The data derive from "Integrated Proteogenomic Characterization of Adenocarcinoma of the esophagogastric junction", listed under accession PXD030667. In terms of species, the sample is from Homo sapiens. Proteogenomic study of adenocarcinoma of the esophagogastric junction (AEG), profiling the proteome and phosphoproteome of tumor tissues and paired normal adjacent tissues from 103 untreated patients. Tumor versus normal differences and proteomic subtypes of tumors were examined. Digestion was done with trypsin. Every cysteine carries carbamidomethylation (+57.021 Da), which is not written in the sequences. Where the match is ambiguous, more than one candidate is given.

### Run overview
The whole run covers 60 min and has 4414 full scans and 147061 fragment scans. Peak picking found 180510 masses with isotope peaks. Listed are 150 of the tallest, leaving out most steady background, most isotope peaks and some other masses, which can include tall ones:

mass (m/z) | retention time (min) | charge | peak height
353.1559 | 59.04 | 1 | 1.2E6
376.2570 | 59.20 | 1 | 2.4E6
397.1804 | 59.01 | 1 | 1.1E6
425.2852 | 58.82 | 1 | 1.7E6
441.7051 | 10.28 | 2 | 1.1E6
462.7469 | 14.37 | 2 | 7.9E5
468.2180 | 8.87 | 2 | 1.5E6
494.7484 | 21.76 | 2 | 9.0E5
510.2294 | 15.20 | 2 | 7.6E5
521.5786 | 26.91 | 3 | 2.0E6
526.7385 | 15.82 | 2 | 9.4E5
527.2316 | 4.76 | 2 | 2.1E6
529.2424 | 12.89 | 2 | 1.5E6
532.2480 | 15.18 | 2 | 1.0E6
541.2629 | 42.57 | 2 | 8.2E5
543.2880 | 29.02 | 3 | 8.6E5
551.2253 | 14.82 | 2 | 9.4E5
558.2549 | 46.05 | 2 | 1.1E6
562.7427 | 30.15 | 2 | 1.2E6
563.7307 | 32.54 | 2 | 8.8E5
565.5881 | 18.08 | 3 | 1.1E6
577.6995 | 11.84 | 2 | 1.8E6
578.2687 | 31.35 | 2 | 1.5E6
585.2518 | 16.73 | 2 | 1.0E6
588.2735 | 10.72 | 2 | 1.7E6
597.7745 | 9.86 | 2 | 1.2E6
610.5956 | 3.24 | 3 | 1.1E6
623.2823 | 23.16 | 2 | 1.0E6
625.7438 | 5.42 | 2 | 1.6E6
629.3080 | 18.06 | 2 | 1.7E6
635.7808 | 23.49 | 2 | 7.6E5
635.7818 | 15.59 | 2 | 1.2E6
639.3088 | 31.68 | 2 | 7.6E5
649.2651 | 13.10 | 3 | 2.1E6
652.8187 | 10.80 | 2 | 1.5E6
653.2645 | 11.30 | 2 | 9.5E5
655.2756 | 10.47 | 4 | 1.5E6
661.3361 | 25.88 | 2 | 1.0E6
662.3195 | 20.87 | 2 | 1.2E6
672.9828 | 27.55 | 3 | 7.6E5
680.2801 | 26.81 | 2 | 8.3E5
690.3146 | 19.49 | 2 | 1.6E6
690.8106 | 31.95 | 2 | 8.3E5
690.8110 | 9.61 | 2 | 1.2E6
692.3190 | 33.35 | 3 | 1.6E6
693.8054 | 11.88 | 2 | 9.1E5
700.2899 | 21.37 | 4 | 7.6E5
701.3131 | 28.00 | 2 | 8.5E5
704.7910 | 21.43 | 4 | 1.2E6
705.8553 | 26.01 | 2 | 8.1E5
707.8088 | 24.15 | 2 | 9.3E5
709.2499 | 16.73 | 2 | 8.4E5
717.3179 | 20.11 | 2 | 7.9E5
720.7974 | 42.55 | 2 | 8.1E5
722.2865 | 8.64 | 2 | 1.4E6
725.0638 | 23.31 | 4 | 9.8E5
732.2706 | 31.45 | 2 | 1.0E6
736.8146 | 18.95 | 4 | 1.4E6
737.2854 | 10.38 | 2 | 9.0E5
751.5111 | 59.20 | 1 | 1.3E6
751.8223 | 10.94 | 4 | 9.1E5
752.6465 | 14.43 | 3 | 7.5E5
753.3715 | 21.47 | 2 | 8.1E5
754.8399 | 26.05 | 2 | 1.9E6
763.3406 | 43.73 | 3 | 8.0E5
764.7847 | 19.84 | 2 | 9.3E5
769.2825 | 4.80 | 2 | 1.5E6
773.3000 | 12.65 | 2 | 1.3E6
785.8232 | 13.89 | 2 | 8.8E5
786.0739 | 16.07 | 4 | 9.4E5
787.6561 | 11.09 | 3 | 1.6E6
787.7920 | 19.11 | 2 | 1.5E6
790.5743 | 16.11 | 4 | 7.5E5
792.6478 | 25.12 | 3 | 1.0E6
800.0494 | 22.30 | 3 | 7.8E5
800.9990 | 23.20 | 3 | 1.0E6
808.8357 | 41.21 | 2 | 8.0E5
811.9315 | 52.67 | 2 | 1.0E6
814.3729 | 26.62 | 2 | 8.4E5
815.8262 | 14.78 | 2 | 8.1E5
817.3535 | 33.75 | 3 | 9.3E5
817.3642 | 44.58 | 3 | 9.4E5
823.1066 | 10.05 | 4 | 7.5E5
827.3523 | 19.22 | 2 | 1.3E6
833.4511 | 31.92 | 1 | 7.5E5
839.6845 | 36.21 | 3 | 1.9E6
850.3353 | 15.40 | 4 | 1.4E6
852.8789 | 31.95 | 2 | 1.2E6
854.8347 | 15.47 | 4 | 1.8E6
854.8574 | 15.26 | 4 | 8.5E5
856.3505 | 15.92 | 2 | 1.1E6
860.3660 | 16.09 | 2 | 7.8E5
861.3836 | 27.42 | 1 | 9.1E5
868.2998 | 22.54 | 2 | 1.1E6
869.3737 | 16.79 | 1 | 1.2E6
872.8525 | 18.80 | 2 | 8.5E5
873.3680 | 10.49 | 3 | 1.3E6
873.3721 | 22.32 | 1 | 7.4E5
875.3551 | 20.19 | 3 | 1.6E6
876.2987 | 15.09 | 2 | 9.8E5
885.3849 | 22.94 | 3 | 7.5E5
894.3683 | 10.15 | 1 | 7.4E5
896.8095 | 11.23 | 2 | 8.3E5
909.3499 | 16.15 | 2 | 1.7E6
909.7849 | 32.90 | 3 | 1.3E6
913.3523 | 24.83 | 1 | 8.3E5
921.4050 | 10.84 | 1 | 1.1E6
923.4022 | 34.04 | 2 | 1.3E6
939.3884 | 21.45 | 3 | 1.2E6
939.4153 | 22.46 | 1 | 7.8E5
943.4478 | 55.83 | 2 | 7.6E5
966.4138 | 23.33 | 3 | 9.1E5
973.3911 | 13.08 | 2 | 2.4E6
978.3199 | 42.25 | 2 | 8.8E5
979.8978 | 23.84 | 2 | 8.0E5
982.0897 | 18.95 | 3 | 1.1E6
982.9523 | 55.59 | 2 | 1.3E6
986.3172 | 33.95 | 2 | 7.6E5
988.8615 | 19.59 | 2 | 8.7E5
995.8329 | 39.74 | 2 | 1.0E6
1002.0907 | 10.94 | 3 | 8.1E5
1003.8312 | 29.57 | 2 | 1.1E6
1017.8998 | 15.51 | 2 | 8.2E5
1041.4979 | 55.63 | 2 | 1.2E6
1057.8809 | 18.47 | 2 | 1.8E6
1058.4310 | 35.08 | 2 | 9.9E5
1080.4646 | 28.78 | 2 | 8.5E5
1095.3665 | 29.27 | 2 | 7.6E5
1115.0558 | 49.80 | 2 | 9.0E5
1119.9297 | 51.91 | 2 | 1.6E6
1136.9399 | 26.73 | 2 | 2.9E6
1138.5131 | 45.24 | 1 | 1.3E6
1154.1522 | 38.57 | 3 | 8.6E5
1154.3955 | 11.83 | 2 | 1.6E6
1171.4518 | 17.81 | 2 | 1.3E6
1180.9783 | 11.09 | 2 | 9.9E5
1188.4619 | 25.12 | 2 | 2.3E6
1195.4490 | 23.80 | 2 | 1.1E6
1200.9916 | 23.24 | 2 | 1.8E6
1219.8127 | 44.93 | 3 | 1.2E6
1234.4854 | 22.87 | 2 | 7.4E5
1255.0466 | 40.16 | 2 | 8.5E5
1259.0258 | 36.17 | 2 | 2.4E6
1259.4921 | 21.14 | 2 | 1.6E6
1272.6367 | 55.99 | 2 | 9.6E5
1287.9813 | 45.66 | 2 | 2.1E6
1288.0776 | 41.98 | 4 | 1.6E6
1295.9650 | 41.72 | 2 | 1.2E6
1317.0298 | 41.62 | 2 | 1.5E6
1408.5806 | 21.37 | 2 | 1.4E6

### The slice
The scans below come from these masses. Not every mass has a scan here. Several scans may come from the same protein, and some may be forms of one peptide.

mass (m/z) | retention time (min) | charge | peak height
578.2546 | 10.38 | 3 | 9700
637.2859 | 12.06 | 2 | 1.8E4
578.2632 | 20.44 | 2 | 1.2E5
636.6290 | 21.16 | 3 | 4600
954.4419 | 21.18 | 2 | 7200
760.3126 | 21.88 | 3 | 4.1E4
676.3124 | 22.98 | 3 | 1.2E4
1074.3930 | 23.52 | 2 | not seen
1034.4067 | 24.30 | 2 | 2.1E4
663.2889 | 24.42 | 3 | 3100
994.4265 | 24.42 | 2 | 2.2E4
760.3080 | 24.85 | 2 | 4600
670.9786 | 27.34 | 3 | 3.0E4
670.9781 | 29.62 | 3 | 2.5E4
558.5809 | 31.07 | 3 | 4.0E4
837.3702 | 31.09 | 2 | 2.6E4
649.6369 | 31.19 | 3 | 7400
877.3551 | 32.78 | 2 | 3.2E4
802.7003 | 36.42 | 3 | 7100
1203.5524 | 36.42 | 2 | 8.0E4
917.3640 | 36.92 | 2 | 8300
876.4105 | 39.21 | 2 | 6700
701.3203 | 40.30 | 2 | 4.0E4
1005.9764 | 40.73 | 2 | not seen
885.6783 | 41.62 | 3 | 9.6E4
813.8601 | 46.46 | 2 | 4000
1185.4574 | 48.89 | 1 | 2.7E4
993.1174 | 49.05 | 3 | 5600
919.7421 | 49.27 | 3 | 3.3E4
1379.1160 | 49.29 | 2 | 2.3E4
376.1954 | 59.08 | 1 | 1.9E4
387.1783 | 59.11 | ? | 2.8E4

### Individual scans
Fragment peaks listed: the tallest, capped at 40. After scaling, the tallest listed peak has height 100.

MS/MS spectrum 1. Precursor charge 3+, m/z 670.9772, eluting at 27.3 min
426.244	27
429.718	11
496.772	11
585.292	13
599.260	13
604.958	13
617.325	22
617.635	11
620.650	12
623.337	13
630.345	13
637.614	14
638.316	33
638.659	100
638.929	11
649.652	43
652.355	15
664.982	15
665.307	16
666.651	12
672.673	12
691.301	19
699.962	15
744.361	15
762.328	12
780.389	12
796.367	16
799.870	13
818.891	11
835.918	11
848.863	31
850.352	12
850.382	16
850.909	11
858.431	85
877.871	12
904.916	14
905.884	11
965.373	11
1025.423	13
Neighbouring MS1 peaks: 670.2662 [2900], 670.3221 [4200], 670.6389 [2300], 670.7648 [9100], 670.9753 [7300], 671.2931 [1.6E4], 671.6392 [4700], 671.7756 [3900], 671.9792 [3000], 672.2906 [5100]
Peptide matches:
#1 SRLS(ph)PAGEM(ox)KPMPLSEGK - favoured
#2 S(ph)RLSPAGEM(ox)KPMPLSEGK - outside chance
The site of the modification is ambiguous.
Labelled peaks (first sequence):
y6 630.35
y8 858.43
y8^2 429.72
y14^2 744.36
b9 1025.42
b12^2 691.30
b14^2 796.37
b4-98 426.24
b8-98 780.39
p-98^3 638.32
p-64^3 649.65
p-18^3 664.98
p-17^3 665.31

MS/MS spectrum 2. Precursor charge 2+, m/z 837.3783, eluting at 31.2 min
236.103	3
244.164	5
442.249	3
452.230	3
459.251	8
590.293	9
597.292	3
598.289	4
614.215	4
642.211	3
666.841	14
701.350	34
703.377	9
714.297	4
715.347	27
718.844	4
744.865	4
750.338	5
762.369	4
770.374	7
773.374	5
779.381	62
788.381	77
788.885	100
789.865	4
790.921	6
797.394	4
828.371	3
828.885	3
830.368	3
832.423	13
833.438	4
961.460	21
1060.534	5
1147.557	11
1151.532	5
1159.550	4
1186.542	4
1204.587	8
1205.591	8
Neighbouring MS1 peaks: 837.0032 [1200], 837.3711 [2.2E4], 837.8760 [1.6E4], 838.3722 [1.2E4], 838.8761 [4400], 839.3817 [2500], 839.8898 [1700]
Peptide matches:
#1 SSS(ph)KGSVEEIMSQPK - secure
Labelled peaks:
y2 244.16
y4 459.25
y5 590.29
y6 703.38
y7 832.42
y8 961.46
y9 1060.53
y10 1147.56
y11 1204.59
y12^2 666.84
y13^2 750.34
b6 614.22
y13-98^2 701.35
y14-98^2 744.87
p-98^2 788.38
p-18^2 828.37
p-98^2 iso1 788.89
y11 iso1 1205.59

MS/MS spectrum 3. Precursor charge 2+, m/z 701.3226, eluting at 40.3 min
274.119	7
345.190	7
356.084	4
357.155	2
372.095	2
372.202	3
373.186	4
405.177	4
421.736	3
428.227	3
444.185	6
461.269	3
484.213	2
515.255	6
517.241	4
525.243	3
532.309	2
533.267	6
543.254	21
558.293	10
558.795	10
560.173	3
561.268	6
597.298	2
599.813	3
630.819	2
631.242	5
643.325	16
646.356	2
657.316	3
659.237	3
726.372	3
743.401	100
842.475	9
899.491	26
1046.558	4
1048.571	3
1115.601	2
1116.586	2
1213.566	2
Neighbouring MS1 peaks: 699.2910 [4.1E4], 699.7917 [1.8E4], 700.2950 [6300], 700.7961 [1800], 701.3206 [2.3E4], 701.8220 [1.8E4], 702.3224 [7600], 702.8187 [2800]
Peptide matches:
#1 STS(ph)FGVPNANSIK - probable
#2 S(ph)TSFGVPNANSIK - outside chance
The site of the modification is ambiguous.
Labelled peaks (first sequence):
y4 461.27
y5 532.31
y6 646.36
y7 743.40
y7^2 372.20
y8 842.48
y8^2 421.74
y9 899.49
y10 1046.56
y11 1213.57
b3 356.08
b5 560.17
b6 659.24
y7-17 726.37
y11-98 1115.60
y11-98^2 558.29
b4-98 405.18
b6-98 561.27
a6 631.24
internal-S(ph)FG 372.10
internal-PNANS 484.21
internal-PNANSI 597.30
y11-98^2 iso1 558.80

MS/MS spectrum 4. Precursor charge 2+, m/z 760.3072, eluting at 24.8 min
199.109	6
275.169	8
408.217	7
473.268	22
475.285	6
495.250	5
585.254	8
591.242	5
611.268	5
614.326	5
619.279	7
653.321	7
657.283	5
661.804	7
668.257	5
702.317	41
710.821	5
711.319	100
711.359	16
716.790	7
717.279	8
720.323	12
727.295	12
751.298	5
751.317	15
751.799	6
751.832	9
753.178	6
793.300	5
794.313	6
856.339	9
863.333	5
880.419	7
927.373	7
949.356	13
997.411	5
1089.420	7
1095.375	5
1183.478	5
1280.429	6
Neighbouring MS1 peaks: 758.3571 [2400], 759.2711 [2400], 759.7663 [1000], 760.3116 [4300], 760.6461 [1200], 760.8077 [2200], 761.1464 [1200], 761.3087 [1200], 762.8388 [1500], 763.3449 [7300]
Peptide matches:
#1 S(ph)PLQSAESS(ph)PTAGK - outside chance
#2 SPLQS(ph)AESS(ph)PTAGK - outside chance
#3 S(ph)PLQSAES(ph)SPTAGK - outside chance
#4 SPLQS(ph)AES(ph)SPTAGK - outside chance
The site of the modification is ambiguous.
Labelled peaks (first sequence):
y3 275.17
y5 473.27
y7 727.30
y8 856.34
y9 927.37
b7 793.30
b4-98 408.22
b5-98 495.25
b9-98 949.36
p-98^2 711.32
p-18^2 751.30
p-18^2 iso1 751.80

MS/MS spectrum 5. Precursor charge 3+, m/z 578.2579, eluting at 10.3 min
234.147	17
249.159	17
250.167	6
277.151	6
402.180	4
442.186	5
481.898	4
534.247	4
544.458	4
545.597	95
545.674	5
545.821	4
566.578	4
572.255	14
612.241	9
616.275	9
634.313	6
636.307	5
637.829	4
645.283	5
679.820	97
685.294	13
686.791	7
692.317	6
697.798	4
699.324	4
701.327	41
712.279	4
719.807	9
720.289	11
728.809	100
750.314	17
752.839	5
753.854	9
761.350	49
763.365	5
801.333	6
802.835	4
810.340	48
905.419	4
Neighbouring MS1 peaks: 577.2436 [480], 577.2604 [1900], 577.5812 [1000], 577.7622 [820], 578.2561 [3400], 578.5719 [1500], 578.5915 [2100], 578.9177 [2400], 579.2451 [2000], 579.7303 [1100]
Peptide matches:
#1 LYSGRPNSGS(ph)REDSK - uncertain
#2 LYSGRPNS(ph)GSREDSK - outside chance
The site of the modification is ambiguous.
Labelled peaks (first sequence):
y2 234.15
y5 634.31
y12^2 685.29
y13^2 728.81
y14^2 810.34
b2 277.15
b13^2 750.31
y12-98^2 636.31
y13-98^2 679.82
y13-18^2 719.81
y13-17^2 720.29
y14-98^2 761.35
y14-18^2 801.33
b13-98^2 701.33
a2 249.16
p-98^3 545.60
p-18^3 572.26

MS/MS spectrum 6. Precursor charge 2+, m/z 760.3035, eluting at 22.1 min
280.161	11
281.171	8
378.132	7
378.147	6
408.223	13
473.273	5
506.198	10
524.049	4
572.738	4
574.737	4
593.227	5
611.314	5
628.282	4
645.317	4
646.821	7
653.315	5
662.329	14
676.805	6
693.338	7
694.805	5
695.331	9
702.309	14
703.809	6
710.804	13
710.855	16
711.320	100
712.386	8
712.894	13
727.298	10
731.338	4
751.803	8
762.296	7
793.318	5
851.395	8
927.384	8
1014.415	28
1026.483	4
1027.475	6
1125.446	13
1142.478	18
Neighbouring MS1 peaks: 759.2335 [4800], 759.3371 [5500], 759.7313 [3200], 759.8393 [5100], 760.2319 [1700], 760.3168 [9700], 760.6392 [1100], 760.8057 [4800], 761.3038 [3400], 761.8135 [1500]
Peptide matches:
#1 S(ph)PLQSAESS(ph)PTAGK - favoured
#2 S(ph)PLQSAES(ph)SPTAGK - outside chance
The site of the modification is ambiguous.
Labelled peaks (first sequence):
y5 473.27
y7 727.30
y9 927.38
y10 1014.42
y11 1142.48
y12^2 628.28
y13^2 676.81
b3 378.15
b4 506.20
b5 593.23
b7 793.32
y11-17 1125.45
b3-98 280.16
b4-98 408.22
b7-98 695.33
p-98^2 711.32
p-17^2 751.80

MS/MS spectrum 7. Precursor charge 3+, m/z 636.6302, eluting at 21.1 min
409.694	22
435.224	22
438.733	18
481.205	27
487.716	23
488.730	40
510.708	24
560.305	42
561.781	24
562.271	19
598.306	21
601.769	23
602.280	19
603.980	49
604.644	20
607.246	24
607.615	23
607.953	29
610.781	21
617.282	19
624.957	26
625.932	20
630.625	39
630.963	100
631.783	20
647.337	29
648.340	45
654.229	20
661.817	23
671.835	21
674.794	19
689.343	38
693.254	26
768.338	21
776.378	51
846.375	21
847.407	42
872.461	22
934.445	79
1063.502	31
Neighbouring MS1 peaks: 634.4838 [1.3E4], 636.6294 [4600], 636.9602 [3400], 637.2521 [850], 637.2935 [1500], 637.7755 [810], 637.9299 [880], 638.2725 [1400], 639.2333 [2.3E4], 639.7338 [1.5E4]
Peptide matches:
#1 S(ph)PQRSPLQSAESSPTAGK - uncertain
#2 SPQRS(ph)PLQSAESSPTAGK - outside chance
The site of the modification is ambiguous.
Labelled peaks (first sequence):
y6 560.31
y7 647.34
y8 776.38
y9 847.41
y10 934.45
b7 846.38
b12^2 674.79
y14-17^2 671.84
b8-98^2 438.73
p-98^3 603.98
p-18^3 630.63
p-17^3 630.96

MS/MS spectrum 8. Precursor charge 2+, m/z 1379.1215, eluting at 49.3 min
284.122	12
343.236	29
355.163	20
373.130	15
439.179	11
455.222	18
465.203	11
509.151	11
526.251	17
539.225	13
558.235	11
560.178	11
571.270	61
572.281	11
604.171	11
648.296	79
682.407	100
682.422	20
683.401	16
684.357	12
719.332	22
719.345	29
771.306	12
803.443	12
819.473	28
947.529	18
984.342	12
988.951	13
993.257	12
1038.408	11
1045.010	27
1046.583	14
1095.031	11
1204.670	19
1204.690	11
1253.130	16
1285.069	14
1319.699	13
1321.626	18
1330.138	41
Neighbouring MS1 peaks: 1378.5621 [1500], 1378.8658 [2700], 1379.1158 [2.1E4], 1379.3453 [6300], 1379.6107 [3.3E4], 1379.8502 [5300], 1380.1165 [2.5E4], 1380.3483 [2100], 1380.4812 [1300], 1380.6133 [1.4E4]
Peptide matches:
#1 AEDGVVLDS(ph)EDEVDSAVQHPELPVK - probable
Labelled peaks:
y3 343.24
y6 682.41
y7 819.47
y8 947.53
y9 1046.58
y11 1204.67
y12 1319.70
b4 373.13
b6 571.27
b7 684.36
b19^2 1038.41
y19-98^2 1045.01
p-98^2 1330.14

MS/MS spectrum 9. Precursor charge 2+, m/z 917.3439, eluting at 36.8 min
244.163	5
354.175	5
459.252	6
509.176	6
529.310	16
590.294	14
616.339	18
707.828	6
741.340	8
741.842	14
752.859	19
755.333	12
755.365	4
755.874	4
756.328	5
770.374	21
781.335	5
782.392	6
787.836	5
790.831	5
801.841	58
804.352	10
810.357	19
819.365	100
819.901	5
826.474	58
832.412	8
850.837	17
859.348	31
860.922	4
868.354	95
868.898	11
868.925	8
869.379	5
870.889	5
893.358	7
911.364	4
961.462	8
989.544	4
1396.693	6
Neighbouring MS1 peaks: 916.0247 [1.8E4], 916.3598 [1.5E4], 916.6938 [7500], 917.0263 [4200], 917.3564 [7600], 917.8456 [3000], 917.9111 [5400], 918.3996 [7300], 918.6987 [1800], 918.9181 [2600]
Relative to scan 2, the neutral mass is about 159.93 Da heavier. The peaks in common include that scan's y2, y4, y5, y7 and y8.
Peptide matches:
#1 S(ph)SS(ph)KGS(ph)VEEIMSQPK - uncertain
#2 S(ph)S(ph)SKGS(ph)VEEIMSQPK - outside chance
#3 SS(ph)S(ph)KGS(ph)VEEIMSQPK - outside chance
The site of the modification is ambiguous.
Labelled peaks (first sequence):
y2 244.16
y4 459.25
y5 590.29
y7 832.41
y8 961.46
y13-98^2 741.34
b5-98 509.18
p-98^2 868.35

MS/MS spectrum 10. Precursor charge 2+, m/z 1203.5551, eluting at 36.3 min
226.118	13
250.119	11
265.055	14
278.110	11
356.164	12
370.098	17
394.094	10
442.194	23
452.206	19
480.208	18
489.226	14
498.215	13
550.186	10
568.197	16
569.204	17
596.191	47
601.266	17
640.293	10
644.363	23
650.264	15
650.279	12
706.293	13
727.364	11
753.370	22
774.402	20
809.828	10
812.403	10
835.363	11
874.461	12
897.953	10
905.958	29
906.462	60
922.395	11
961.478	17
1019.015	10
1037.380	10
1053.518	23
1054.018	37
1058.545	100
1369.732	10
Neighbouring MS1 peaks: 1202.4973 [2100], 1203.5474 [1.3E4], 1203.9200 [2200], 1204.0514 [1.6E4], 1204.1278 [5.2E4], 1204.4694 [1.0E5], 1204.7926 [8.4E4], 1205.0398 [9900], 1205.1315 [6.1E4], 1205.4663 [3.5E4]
Peptide matches:
#1 TTS(ph)PEPQESPTLPSTEGQVVNK - probable
Labelled peaks:
y6 644.36
y8 874.46
y9 961.48
y10 1058.55
y13 1369.73
y17^2 905.96
y19^2 1019.02
b3 370.10
b5 596.19
b9 1037.38
y20-98^2 1053.52
b5-98 498.22
a5 568.20
internal-PQ 226.12
internal-PQES 442.19
internal-PQESPT 640.29
y17^2 iso1 906.46
y20-98^2 iso1 1054.02

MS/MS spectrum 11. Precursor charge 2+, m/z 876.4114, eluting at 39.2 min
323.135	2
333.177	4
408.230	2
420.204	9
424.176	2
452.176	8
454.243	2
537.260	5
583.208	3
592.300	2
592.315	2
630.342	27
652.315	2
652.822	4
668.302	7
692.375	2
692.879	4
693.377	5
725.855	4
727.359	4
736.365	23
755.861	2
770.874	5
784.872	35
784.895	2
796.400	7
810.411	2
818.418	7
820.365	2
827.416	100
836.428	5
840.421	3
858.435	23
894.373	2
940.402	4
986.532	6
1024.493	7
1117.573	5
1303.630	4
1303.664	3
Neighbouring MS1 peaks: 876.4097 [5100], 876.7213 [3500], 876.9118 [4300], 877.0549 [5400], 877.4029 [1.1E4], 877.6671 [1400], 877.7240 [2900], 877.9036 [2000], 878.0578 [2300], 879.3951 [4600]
Peptide matches:
#1 LS(ph)PAGEMKPMPLSEGK - secure
Labelled peaks:
y3 333.18
y4 420.20
y6 630.34
y8 858.44
y9 986.53
y10 1117.57
y12 1303.63
y12^2 652.32
y14^2 736.37
b8 894.37
y8-18 840.42
y14-18^2 727.36
y15-98^2 770.87
b6-98 537.26
b7-98 668.30
b8-98 796.40
b10-98 1024.49
b14-98^2 725.86
p-98^2 827.42
internal-KPMP 454.24

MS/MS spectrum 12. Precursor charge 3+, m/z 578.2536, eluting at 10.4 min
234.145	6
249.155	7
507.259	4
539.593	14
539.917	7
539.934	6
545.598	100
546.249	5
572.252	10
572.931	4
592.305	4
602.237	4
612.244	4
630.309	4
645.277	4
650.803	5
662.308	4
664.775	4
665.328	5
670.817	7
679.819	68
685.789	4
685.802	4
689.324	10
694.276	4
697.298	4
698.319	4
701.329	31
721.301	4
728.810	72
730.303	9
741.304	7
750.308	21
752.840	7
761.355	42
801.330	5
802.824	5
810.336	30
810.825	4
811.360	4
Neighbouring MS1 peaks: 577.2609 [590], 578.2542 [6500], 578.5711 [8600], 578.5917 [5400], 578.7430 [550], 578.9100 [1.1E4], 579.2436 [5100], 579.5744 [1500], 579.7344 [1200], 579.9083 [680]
Peptide matches:
#1 LYSGRPNSGS(ph)REDSK - uncertain
#2 LYSGRPNS(ph)GSREDSK - uncertain
#3 LYS(ph)GRPNSGSREDSK - outside chance
The site of the modification is ambiguous.
Labelled peaks (first sequence):
y2 234.15
y6 801.33
y13^2 728.81
y14^2 810.34
b13^2 750.31
y13-98^2 679.82
y14-98^2 761.36
b13-98^2 701.33
b13-18^2 741.30
a2 249.16
p-98^3 545.60
p-18^3 572.25

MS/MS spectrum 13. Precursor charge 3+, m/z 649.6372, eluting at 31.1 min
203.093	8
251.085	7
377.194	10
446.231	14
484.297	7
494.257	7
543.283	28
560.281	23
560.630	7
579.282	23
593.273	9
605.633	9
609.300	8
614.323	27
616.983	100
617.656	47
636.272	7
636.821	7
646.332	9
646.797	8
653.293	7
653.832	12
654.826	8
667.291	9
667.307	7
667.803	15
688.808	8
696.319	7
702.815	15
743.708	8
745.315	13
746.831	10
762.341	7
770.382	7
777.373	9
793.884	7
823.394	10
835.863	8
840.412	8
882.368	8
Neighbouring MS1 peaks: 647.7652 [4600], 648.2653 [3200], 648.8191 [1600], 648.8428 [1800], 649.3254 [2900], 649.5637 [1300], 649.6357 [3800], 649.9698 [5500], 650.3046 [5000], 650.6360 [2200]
Peptide matches:
#1 LGS(ph)VTHVTSFSHAPPSSR - outside chance
#2 LGSVTHVTSFS(ph)HAPPSSR - outside chance
#3 LGSVT(ph)HVTSFSHAPPSSR - outside chance
#4 LGSVTHVTS(ph)FSHAPPSSR - outside chance
The site of the modification is ambiguous.
Labelled peaks (first sequence):
y4 446.23
y5 543.28
y6 614.32
y12^2 636.82
b12^2 667.31
b13^2 702.82
b13-98^2 653.83
p-98^3 616.98

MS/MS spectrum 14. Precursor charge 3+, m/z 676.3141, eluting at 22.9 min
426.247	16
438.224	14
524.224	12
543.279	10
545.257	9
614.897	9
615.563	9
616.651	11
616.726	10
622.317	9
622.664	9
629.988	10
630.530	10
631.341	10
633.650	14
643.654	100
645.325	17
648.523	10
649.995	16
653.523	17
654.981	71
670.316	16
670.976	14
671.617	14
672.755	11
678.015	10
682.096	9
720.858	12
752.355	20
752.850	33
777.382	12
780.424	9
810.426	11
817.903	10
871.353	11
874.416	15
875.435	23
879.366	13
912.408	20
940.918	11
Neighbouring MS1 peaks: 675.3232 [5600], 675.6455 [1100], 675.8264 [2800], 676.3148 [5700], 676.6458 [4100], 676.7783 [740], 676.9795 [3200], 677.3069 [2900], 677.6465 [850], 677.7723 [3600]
Peptide matches:
#1 SRLS(ph)PAGEM(ox)KPM(ox)PLSEGK - uncertain
#2 S(ph)RLSPAGEM(ox)KPM(ox)PLSEGK - outside chance
The site of the modification is ambiguous.
Labelled peaks (first sequence):
y7 777.38
b4 524.22
b16^2 912.41
b17^2 940.92
b4-98 426.25
p-98^3 643.65
p-64^3 654.98
p-18^3 670.32

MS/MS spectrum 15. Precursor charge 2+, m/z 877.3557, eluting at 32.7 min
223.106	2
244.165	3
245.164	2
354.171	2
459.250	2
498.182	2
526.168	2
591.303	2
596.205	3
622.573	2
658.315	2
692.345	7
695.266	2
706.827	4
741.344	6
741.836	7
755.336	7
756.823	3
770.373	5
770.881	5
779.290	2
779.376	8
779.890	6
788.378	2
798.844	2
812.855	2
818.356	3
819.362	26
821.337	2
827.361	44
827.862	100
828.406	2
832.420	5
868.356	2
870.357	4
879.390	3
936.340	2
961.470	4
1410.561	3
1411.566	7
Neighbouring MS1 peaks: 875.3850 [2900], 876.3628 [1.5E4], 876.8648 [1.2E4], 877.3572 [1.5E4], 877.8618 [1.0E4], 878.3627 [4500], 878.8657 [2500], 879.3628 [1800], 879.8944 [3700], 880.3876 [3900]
Relative to scan 2, the neutral mass is about 79.95 Da heavier. Shared peaks include scan 2's y2, y4, y7 and y8. Moved by the same mass, divided by the ion's charge: that scan's y12^2 to 706.83.
Peptide matches:
#1 S(ph)SSKGS(ph)VEEIMSQPK - uncertain
#2 SSS(ph)KGS(ph)VEEIMSQPK - outside chance
The site of the modification is ambiguous.
Labelled peaks (first sequence):
y2 244.17
y4 459.25
y7 832.42
y8 961.47
y12^2 706.83
b9^2 526.17
y13-18^2 741.34
y13-17^2 741.84
b6-98 596.21
b7-98 695.27
p-18^2 868.36

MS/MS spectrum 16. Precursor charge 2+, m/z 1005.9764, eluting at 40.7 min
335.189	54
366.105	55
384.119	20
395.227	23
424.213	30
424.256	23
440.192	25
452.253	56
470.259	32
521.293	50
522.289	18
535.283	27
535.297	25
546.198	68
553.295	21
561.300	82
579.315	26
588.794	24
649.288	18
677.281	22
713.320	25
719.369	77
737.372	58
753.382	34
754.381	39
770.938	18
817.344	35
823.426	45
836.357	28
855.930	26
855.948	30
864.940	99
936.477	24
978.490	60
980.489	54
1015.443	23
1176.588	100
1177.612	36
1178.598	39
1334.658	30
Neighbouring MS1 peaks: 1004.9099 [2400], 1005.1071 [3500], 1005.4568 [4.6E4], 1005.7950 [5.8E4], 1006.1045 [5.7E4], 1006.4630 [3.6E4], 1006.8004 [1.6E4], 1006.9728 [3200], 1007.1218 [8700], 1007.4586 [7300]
Peptide matches:
#1 PST(ph)PTLGTPTPQTMSVSTK - favoured
#2 PS(ph)TPTLGTPTPQTMSVSTK - outside chance
The site of the modification is ambiguous.
Labelled peaks (first sequence):
y3 335.19
y5 521.29
y7 753.38
y9 978.49
y11 1176.59
y11^2 588.79
y13 1334.66
y16^2 823.43
b3 366.11
b6 677.28
y17-98^2 864.94
b5-18 546.20
b6-98 579.32
b8-98 737.37
b8-18 817.34
b10-18 1015.44
internal-PTLGT 470.26

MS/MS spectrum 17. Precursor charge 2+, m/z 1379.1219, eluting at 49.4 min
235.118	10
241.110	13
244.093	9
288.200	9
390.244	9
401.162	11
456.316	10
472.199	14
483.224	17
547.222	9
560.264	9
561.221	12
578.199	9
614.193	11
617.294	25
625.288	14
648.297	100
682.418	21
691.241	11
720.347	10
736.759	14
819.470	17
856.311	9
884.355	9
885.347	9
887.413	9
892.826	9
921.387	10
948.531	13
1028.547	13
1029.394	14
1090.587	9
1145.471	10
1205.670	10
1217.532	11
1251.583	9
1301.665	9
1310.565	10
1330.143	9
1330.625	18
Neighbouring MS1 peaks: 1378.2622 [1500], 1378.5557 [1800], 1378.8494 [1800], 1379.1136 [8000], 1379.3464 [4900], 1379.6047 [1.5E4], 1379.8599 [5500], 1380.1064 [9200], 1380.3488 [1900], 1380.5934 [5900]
Peptide matches:
#1 AEDGVVLDSEDEVDS(ph)AVQHPELPVK - uncertain
#2 AEDGVVLDS(ph)EDEVDSAVQHPELPVK - outside chance
The site of the modification is ambiguous.
Labelled peaks (first sequence):
y4 456.32
y6 682.42
y7 819.47
b5 472.20
y12-98 1301.67
p-98^2 1330.14

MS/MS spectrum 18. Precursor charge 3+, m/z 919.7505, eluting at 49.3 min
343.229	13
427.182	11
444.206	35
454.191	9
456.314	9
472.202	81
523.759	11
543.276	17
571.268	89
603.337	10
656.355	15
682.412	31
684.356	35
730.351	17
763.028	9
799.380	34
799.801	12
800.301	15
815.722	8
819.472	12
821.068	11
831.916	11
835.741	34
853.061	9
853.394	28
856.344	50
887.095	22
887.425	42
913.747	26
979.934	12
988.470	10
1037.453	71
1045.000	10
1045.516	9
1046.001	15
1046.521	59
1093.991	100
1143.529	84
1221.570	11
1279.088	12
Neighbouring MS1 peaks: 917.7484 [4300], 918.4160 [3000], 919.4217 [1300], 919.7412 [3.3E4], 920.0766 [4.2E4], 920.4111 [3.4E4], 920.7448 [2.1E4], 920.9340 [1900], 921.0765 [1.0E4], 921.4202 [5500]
Same neutral mass as scan 8, in a different charge state and at about the same time. A modification may sit on another residue here, which would move the fragments between the two sites. Shared peaks include scan 8's b6, b7, y3, y6 and y7.
Peptide matches:
#1 AEDGVVLDSEDEVDS(ph)AVQHPELPVK - uncertain
#2 AEDGVVLDS(ph)EDEVDSAVQHPELPVK - outside chance
The site of the modification is ambiguous.
Labelled peaks (first sequence):
y3 343.23
y4 456.31
y6 682.41
y7 819.47
y17^2 979.93
y18^2 1037.45
y19^2 1093.99
y20^2 1143.53
y22^2 1221.57
y23^2 1279.09
y23^3 853.06
b5 472.20
b6 571.27
b7 684.36
b8 799.38
y16-98^2 887.43
y18-98^2 988.47
y19-98^2 1045.00
b5-18 454.19
a5 444.21
a6 543.28
a7 656.36
p-98^3 887.10
p-18^3 913.75

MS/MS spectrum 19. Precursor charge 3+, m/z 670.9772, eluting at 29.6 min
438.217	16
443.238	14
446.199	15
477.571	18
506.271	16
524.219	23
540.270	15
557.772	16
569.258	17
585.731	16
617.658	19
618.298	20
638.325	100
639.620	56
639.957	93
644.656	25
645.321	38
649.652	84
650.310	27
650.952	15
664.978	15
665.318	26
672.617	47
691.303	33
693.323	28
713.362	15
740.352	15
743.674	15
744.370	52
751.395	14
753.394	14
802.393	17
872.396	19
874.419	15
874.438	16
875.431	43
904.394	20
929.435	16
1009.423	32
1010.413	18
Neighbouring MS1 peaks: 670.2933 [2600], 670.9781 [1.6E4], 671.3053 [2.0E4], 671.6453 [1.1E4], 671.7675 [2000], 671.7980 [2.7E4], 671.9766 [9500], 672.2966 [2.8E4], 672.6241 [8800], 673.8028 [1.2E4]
Peptide matches:
#1 SRLS(ph)PAGEMKPM(ox)PLSEGK - favoured
#2 S(ph)RLSPAGEMKPM(ox)PLSEGK - outside chance
The site of the modification is ambiguous.
Labelled peaks (first sequence):
y8 874.44
y14^2 744.37
b4 524.22
b9 1009.42
b10^2 569.26
b12^2 691.30
b16^2 904.39
p-98^3 638.33
p-64^3 649.65
p-18^3 664.98
p-17^3 665.32

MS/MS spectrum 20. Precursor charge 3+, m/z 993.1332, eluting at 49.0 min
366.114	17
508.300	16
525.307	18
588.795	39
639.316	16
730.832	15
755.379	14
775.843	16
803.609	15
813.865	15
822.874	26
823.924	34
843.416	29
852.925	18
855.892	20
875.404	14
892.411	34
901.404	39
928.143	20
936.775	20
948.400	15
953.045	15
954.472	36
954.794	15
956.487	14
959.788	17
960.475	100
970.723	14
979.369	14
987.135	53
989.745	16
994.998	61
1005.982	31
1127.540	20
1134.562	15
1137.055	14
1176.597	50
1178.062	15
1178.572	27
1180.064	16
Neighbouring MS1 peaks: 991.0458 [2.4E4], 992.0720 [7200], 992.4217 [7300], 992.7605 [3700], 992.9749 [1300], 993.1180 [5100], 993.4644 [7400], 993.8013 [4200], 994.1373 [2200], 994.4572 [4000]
Peptide matches:
#1 LS(ph)VGSVTSRPST(ph)PTLGTPTPQTMSVSTK - outside chance
#2 LSVGS(ph)VTSRPST(ph)PTLGTPTPQTMSVSTK - outside chance
#3 LS(ph)VGSVTSRPS(ph)TPTLGTPTPQTMSVSTK - outside chance
#4 LS(ph)VGSVTSRPSTPT(ph)LGTPTPQTMSVSTK - outside chance
The site of the modification is ambiguous.
Labelled peaks (first sequence):
y11 1176.60
y11^2 588.80
y12^2 639.32
y19^2 1005.98
y21^2 1127.54
y22^2 1178.06
b17^2 901.40
b6-98 525.31
b15-17^2 813.87
b17-18^2 892.41
b23-98^2 1180.06
p-98^3 960.48
p-18^3 987.14
y22^2 iso1 1178.57

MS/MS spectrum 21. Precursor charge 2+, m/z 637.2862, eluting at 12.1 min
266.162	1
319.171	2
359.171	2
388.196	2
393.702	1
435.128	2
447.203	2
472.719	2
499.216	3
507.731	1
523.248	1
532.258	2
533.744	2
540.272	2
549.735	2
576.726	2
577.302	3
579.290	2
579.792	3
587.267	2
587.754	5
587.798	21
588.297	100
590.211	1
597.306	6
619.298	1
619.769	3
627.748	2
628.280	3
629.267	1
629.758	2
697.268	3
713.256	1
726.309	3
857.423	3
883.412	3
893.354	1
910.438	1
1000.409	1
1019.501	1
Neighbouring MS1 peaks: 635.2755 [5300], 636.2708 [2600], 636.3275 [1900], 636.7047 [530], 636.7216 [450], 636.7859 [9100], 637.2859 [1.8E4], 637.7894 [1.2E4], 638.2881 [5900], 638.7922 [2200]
Peptide matches:
#1 LYSGRPNS(ph)GSR - probable
Labelled peaks:
y3 319.17
y6 697.27
y9^2 499.22
b5 577.30
y4-98 388.20
y8-17 893.35
b8-98 857.42
p-98^2 588.30
p-18^2 628.28

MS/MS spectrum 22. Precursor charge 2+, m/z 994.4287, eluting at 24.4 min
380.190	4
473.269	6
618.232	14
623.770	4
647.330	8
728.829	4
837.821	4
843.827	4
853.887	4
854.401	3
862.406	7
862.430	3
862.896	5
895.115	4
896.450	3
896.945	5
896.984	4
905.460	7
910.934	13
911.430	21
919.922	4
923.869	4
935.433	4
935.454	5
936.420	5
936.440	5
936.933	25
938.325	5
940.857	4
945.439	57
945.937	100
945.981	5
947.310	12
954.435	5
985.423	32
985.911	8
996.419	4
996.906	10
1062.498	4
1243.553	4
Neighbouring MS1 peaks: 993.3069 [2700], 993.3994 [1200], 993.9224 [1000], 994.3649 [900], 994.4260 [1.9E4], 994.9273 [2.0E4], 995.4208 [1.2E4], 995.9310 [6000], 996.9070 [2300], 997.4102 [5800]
Peptide matches:
#1 S(ph)PQRS(ph)PLQSAESSPTAGK - probable
Labelled peaks:
y5 473.27
y7 647.33
y11 1062.50
y16^2 862.41
y17^2 910.93
y16-17^2 853.89
b5-98 618.23
b11-98 1243.55
p-98^2 945.44
p-18^2 985.42
p-17^2 985.91
y17^2 iso1 911.43
p-98^2 iso1 945.94

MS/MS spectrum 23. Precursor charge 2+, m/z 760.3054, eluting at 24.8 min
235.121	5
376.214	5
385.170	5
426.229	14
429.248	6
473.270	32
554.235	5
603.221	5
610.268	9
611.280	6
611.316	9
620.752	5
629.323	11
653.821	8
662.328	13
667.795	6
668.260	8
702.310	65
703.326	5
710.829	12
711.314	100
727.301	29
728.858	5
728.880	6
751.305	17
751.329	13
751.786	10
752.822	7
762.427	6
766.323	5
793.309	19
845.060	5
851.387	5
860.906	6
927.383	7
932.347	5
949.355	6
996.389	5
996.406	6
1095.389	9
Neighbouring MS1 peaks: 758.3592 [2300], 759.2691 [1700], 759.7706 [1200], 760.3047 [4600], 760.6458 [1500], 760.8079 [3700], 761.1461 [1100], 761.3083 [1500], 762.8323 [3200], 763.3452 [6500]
Peptide matches:
#1 SPLQS(ph)AESS(ph)PTAGK - favoured
#2 SPLQS(ph)AES(ph)SPTAGK - outside chance
The site of the modification is ambiguous.
Labelled peaks (first sequence):
y4 376.21
y5 473.27
y7 727.30
y9 927.38
y12^2 668.26
b4 426.23
b7 793.31
y7-98 629.32
y10-98 996.41
y11-17^2 603.22
y13-98^2 667.80
b9-98 949.36
p-98^2 711.31
p-18^2 751.31
p-17^2 751.79

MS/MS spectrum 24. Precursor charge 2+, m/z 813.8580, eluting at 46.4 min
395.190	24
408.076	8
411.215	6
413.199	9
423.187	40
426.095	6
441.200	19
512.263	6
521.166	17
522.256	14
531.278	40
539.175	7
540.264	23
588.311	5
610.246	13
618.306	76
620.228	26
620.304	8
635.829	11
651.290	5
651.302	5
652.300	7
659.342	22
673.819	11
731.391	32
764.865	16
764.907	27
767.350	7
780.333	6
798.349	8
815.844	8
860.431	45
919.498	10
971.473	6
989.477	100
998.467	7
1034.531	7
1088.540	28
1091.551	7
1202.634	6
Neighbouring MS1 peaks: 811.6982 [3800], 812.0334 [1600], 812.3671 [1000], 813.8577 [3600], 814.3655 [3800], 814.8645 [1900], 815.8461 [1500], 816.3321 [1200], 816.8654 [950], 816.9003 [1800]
Peptide matches:
#1 EES(ph)LVEELSPASEK - secure
Labelled peaks:
y5 531.28
y6 618.31
y7 731.39
y8 860.43
y9 989.48
y10 1088.54
b3 426.10
b4 539.18
y9-18 971.47
y12-98^2 635.83
b3-18 408.08
b4-98 441.20
b4-18 521.17
b5-98 540.26
b5-18 620.23
b7-98 798.35
b9-98 998.47
p-98^2 764.87

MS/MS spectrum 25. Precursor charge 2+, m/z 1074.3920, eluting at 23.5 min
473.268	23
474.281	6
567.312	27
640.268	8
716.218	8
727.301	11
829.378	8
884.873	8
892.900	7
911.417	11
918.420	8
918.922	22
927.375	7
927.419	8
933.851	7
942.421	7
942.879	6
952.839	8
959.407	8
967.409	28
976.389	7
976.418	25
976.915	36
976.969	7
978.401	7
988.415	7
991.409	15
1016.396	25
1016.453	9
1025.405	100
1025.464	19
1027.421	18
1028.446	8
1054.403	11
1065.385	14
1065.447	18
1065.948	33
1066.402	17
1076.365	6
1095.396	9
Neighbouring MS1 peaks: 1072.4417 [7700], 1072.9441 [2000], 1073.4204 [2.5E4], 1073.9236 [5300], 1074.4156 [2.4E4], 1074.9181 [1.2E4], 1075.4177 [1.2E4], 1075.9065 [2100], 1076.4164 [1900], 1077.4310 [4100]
Peptide matches:
#1 S(ph)PQRS(ph)PLQS(ph)AESS(ph)PTAGK - favoured
#2 S(ph)PQRS(ph)PLQS(ph)AES(ph)SPTAGK - outside chance
#3 S(ph)PQRS(ph)PLQSAES(ph)S(ph)PTAGK - outside chance
The site of the modification is ambiguous.
Labelled peaks (first sequence):
y5 473.27
y6 640.27
y7 727.30
y9 927.38
b5 716.22
b8 1054.40
y10-18 1076.37
y16-17^2 933.85
p-98^2 1025.41
p-18^2 1065.39

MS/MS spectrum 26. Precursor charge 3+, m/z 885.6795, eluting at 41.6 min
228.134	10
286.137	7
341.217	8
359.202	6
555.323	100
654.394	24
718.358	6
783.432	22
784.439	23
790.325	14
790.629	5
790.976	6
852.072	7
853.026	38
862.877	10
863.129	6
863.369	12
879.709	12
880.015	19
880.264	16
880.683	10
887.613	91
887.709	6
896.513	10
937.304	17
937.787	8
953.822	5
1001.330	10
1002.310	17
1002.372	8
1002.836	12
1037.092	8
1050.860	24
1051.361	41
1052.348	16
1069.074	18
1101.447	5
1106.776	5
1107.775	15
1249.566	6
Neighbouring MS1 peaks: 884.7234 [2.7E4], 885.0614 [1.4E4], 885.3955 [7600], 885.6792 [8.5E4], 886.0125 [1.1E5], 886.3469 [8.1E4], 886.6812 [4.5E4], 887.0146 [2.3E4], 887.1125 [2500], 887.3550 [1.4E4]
Peptide matches: no peptide assigned

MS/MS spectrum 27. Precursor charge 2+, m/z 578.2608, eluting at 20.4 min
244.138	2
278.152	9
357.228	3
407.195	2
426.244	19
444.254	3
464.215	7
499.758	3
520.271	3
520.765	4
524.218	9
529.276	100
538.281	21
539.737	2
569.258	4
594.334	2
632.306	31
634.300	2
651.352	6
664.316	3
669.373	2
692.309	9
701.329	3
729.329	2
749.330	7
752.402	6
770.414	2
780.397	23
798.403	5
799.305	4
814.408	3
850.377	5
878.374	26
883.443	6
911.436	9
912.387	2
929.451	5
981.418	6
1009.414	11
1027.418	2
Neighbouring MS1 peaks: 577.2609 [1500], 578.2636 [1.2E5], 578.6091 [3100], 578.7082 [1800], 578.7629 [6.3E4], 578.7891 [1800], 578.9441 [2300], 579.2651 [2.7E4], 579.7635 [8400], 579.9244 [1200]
Peptide matches:
#1 SRLS(ph)PAGEMK - secure
Labelled peaks:
y2 278.15
y3 407.20
y4 464.22
y6 632.31
y7 799.31
y8 912.39
b2 244.14
b3 357.23
b4 524.22
b6 692.31
b7 749.33
b8 878.37
b9 1009.41
y7-98 701.33
y8-98 814.41
b4-98 426.24
b6-98 594.33
b7-98 651.35
b8-98 780.40
b9-98 911.44
a6 664.32
a8 850.38
a9 981.42
p-98^2 529.28
p-18^2 569.26

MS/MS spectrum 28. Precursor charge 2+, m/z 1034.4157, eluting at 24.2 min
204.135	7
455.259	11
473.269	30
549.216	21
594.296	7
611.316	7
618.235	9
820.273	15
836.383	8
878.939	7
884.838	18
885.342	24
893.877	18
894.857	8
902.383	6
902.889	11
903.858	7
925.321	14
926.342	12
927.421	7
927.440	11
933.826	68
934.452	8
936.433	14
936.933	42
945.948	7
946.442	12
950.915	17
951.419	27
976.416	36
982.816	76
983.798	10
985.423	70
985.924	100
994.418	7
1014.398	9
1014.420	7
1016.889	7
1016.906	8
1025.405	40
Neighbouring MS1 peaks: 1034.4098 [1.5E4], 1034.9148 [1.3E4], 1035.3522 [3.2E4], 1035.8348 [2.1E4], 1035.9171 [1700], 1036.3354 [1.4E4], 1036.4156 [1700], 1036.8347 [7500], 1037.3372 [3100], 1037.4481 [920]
Against scan 22, the neutral mass is about 79.97 Da heavier. Shared peaks include that scan's y5. Shifted by that mass, divided by the ion's charge: scan 22's y16^2 to 902.38, y17^2 to 950.92.
Peptide matches:
#1 S(ph)PQRS(ph)PLQSAESS(ph)PTAGK - uncertain
#2 S(ph)PQRS(ph)PLQSAES(ph)SPTAGK - outside chance
#3 S(ph)PQRS(ph)PLQS(ph)AESSPTAGK - outside chance
The site of the modification is ambiguous.
Labelled peaks (first sequence):
y2 204.14
y5 473.27
y10 1014.42
y16^2 902.38
y17^2 950.92
b4 549.22
b7 926.34
y5-18 455.26
y16-17^2 893.88
b5-98 618.24
p-98^2 985.42
p-18^2 1025.41
y16^2 iso1 902.89
y17^2 iso1 951.42
p-98^2 iso1 985.92

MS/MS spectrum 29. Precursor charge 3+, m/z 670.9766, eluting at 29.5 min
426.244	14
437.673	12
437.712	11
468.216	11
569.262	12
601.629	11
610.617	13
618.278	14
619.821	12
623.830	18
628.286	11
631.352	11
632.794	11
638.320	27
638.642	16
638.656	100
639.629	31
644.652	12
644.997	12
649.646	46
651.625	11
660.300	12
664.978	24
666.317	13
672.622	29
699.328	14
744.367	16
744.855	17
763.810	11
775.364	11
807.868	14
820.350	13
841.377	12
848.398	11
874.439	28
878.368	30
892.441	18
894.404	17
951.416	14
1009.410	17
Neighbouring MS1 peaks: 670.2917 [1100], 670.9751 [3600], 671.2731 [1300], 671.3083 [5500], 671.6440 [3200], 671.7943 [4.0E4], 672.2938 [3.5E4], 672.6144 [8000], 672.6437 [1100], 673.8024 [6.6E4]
Peptide matches:
#1 SRLS(ph)PAGEMKPM(ox)PLSEGK - uncertain
#2 S(ph)RLSPAGEMKPM(ox)PLSEGK - outside chance
The site of the modification is ambiguous.
Labelled peaks (first sequence):
y8 874.44
y8^2 437.71
y14^2 744.37
b8 878.37
b9 1009.41
b10^2 569.26
b4-98 426.24
p-98^3 638.32
p-64^3 649.65
p-18^3 664.98

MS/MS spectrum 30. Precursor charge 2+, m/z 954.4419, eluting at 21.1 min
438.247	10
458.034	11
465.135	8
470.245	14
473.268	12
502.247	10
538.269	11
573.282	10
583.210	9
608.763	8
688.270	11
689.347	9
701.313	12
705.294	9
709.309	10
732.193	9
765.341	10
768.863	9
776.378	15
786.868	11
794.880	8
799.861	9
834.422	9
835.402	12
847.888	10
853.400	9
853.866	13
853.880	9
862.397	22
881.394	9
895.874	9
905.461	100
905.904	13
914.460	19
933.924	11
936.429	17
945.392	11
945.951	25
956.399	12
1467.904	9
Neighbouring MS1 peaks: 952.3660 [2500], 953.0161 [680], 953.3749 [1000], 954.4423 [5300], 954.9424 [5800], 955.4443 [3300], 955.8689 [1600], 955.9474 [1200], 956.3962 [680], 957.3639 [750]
Peptide matches:
#1 S(ph)PQRSPLQSAESSPTAGK - outside chance
#2 SPQRS(ph)PLQSAESSPTAGK - outside chance
The site of the modification is ambiguous.
Labelled peaks (first sequence):
y5 473.27
y8 776.38
b17^2 881.39
b5-98 538.27
b13-18^2 709.31
p-98^2 905.46
p-17^2 945.95

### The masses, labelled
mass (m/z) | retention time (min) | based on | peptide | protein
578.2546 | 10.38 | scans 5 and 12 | LYSGRPNSGS(ph)REDSK (site uncertain) | SMTN
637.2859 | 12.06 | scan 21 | LYSGRPNS(ph)GSR | SMTN
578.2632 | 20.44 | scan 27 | SRLS(ph)PAGEMK | BCL2L13
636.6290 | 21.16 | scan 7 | S(ph)PQRSPLQSAESSPTAGK (site uncertain) | TEX2
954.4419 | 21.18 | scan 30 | S(ph)PQRSPLQSAESSPTAGK (only a guess) | TEX2, if the peptide is right
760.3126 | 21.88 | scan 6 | S(ph)PLQSAESS(ph)PTAGK (site uncertain) | TEX2
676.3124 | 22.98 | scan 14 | SRLS(ph)PAGEM(ox)KPM(ox)PLSEGK (only a guess) | BCL2L13, if the peptide is right
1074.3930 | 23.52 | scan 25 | S(ph)PQRS(ph)PLQS(ph)AESS(ph)PTAGK (uncertain) | TEX2, if the peptide is right
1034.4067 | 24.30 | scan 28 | S(ph)PQRS(ph)PLQSAESS(ph)PTAGK (site uncertain) | TEX2
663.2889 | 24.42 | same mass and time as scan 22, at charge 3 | S(ph)PQRS(ph)PLQSAESSPTAGK | TEX2
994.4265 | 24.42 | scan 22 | S(ph)PQRS(ph)PLQSAESSPTAGK | TEX2
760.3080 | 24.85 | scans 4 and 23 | SPLQS(ph)AESS(ph)PTAGK (site uncertain) | TEX2
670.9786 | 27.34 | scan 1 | SRLS(ph)PAGEM(ox)KPMPLSEGK (site uncertain) | BCL2L13
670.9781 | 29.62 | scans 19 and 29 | SRLS(ph)PAGEMKPM(ox)PLSEGK (site uncertain) | BCL2L13
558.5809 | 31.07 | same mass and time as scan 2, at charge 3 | SSS(ph)KGSVEEIMSQPK | TEX2
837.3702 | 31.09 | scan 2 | SSS(ph)KGSVEEIMSQPK | TEX2
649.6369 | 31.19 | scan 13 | LGS(ph)VTHVTSFSHAPPSSR (only a guess) | SMTN, if the peptide is right
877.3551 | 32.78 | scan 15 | S(ph)SSKGS(ph)VEEIMSQPK (site uncertain) | TEX2
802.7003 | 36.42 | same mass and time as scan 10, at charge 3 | TTS(ph)PEPQESPTLPSTEGQVVNK | SMTN
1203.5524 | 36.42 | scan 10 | TTS(ph)PEPQESPTLPSTEGQVVNK | SMTN
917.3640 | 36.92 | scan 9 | S(ph)SS(ph)KGS(ph)VEEIMSQPK (uncertain) | TEX2, if the peptide is right
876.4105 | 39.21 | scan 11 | LS(ph)PAGEMKPMPLSEGK | BCL2L13
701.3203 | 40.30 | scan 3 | STS(ph)FGVPNANSIK (site uncertain) | SMTN
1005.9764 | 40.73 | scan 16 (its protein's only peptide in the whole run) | PST(ph)PTLGTPTPQTMSVSTK (site uncertain) | TAF9 (rests on one peptide)
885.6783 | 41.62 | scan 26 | unlabelled | -
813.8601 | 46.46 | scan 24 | EES(ph)LVEELSPASEK | BCL2L13
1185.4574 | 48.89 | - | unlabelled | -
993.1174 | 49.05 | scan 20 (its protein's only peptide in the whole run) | LS(ph)VGSVTSRPST(ph)PTLGTPTPQTMSVSTK (only a guess) | TAF9, if the peptide is right (rests on one peptide)
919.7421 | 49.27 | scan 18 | AEDGVVLDSEDEVDS(ph)AVQHPELPVK (site uncertain) | TEX2
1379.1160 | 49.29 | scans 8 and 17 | AEDGVVLDS(ph)EDEVDSAVQHPELPVK | TEX2
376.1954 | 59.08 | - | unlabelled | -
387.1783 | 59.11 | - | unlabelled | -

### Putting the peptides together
- Scans 1, 11, 19, 24 and 27: 4 peptides of Bcl-2-like protein 13 (BCL2L13, Q9BXK5). These scans cover residues 418-431 and 441-458 of its 485 residues. Scans 14 and 29 may belong here too.
- Scans 2, 4, 6, 7, 8, 15, 18, 22, 23 and 28: 4 peptides of Testis-expressed protein 2 (TEX2, Q8IWB9). These scans cover residues 450-474, 746-760 and 790-807 of its 1127 residues. Scans 9, 17, 25 and 30 may belong here too.
- Scans 3, 5, 10, 12 and 21: 4 peptides of Smoothelin (SMTN, P53814). These scans cover residues 132-146, 243-264 and 790-802 of its 917 residues. Scan 13 may belong here too.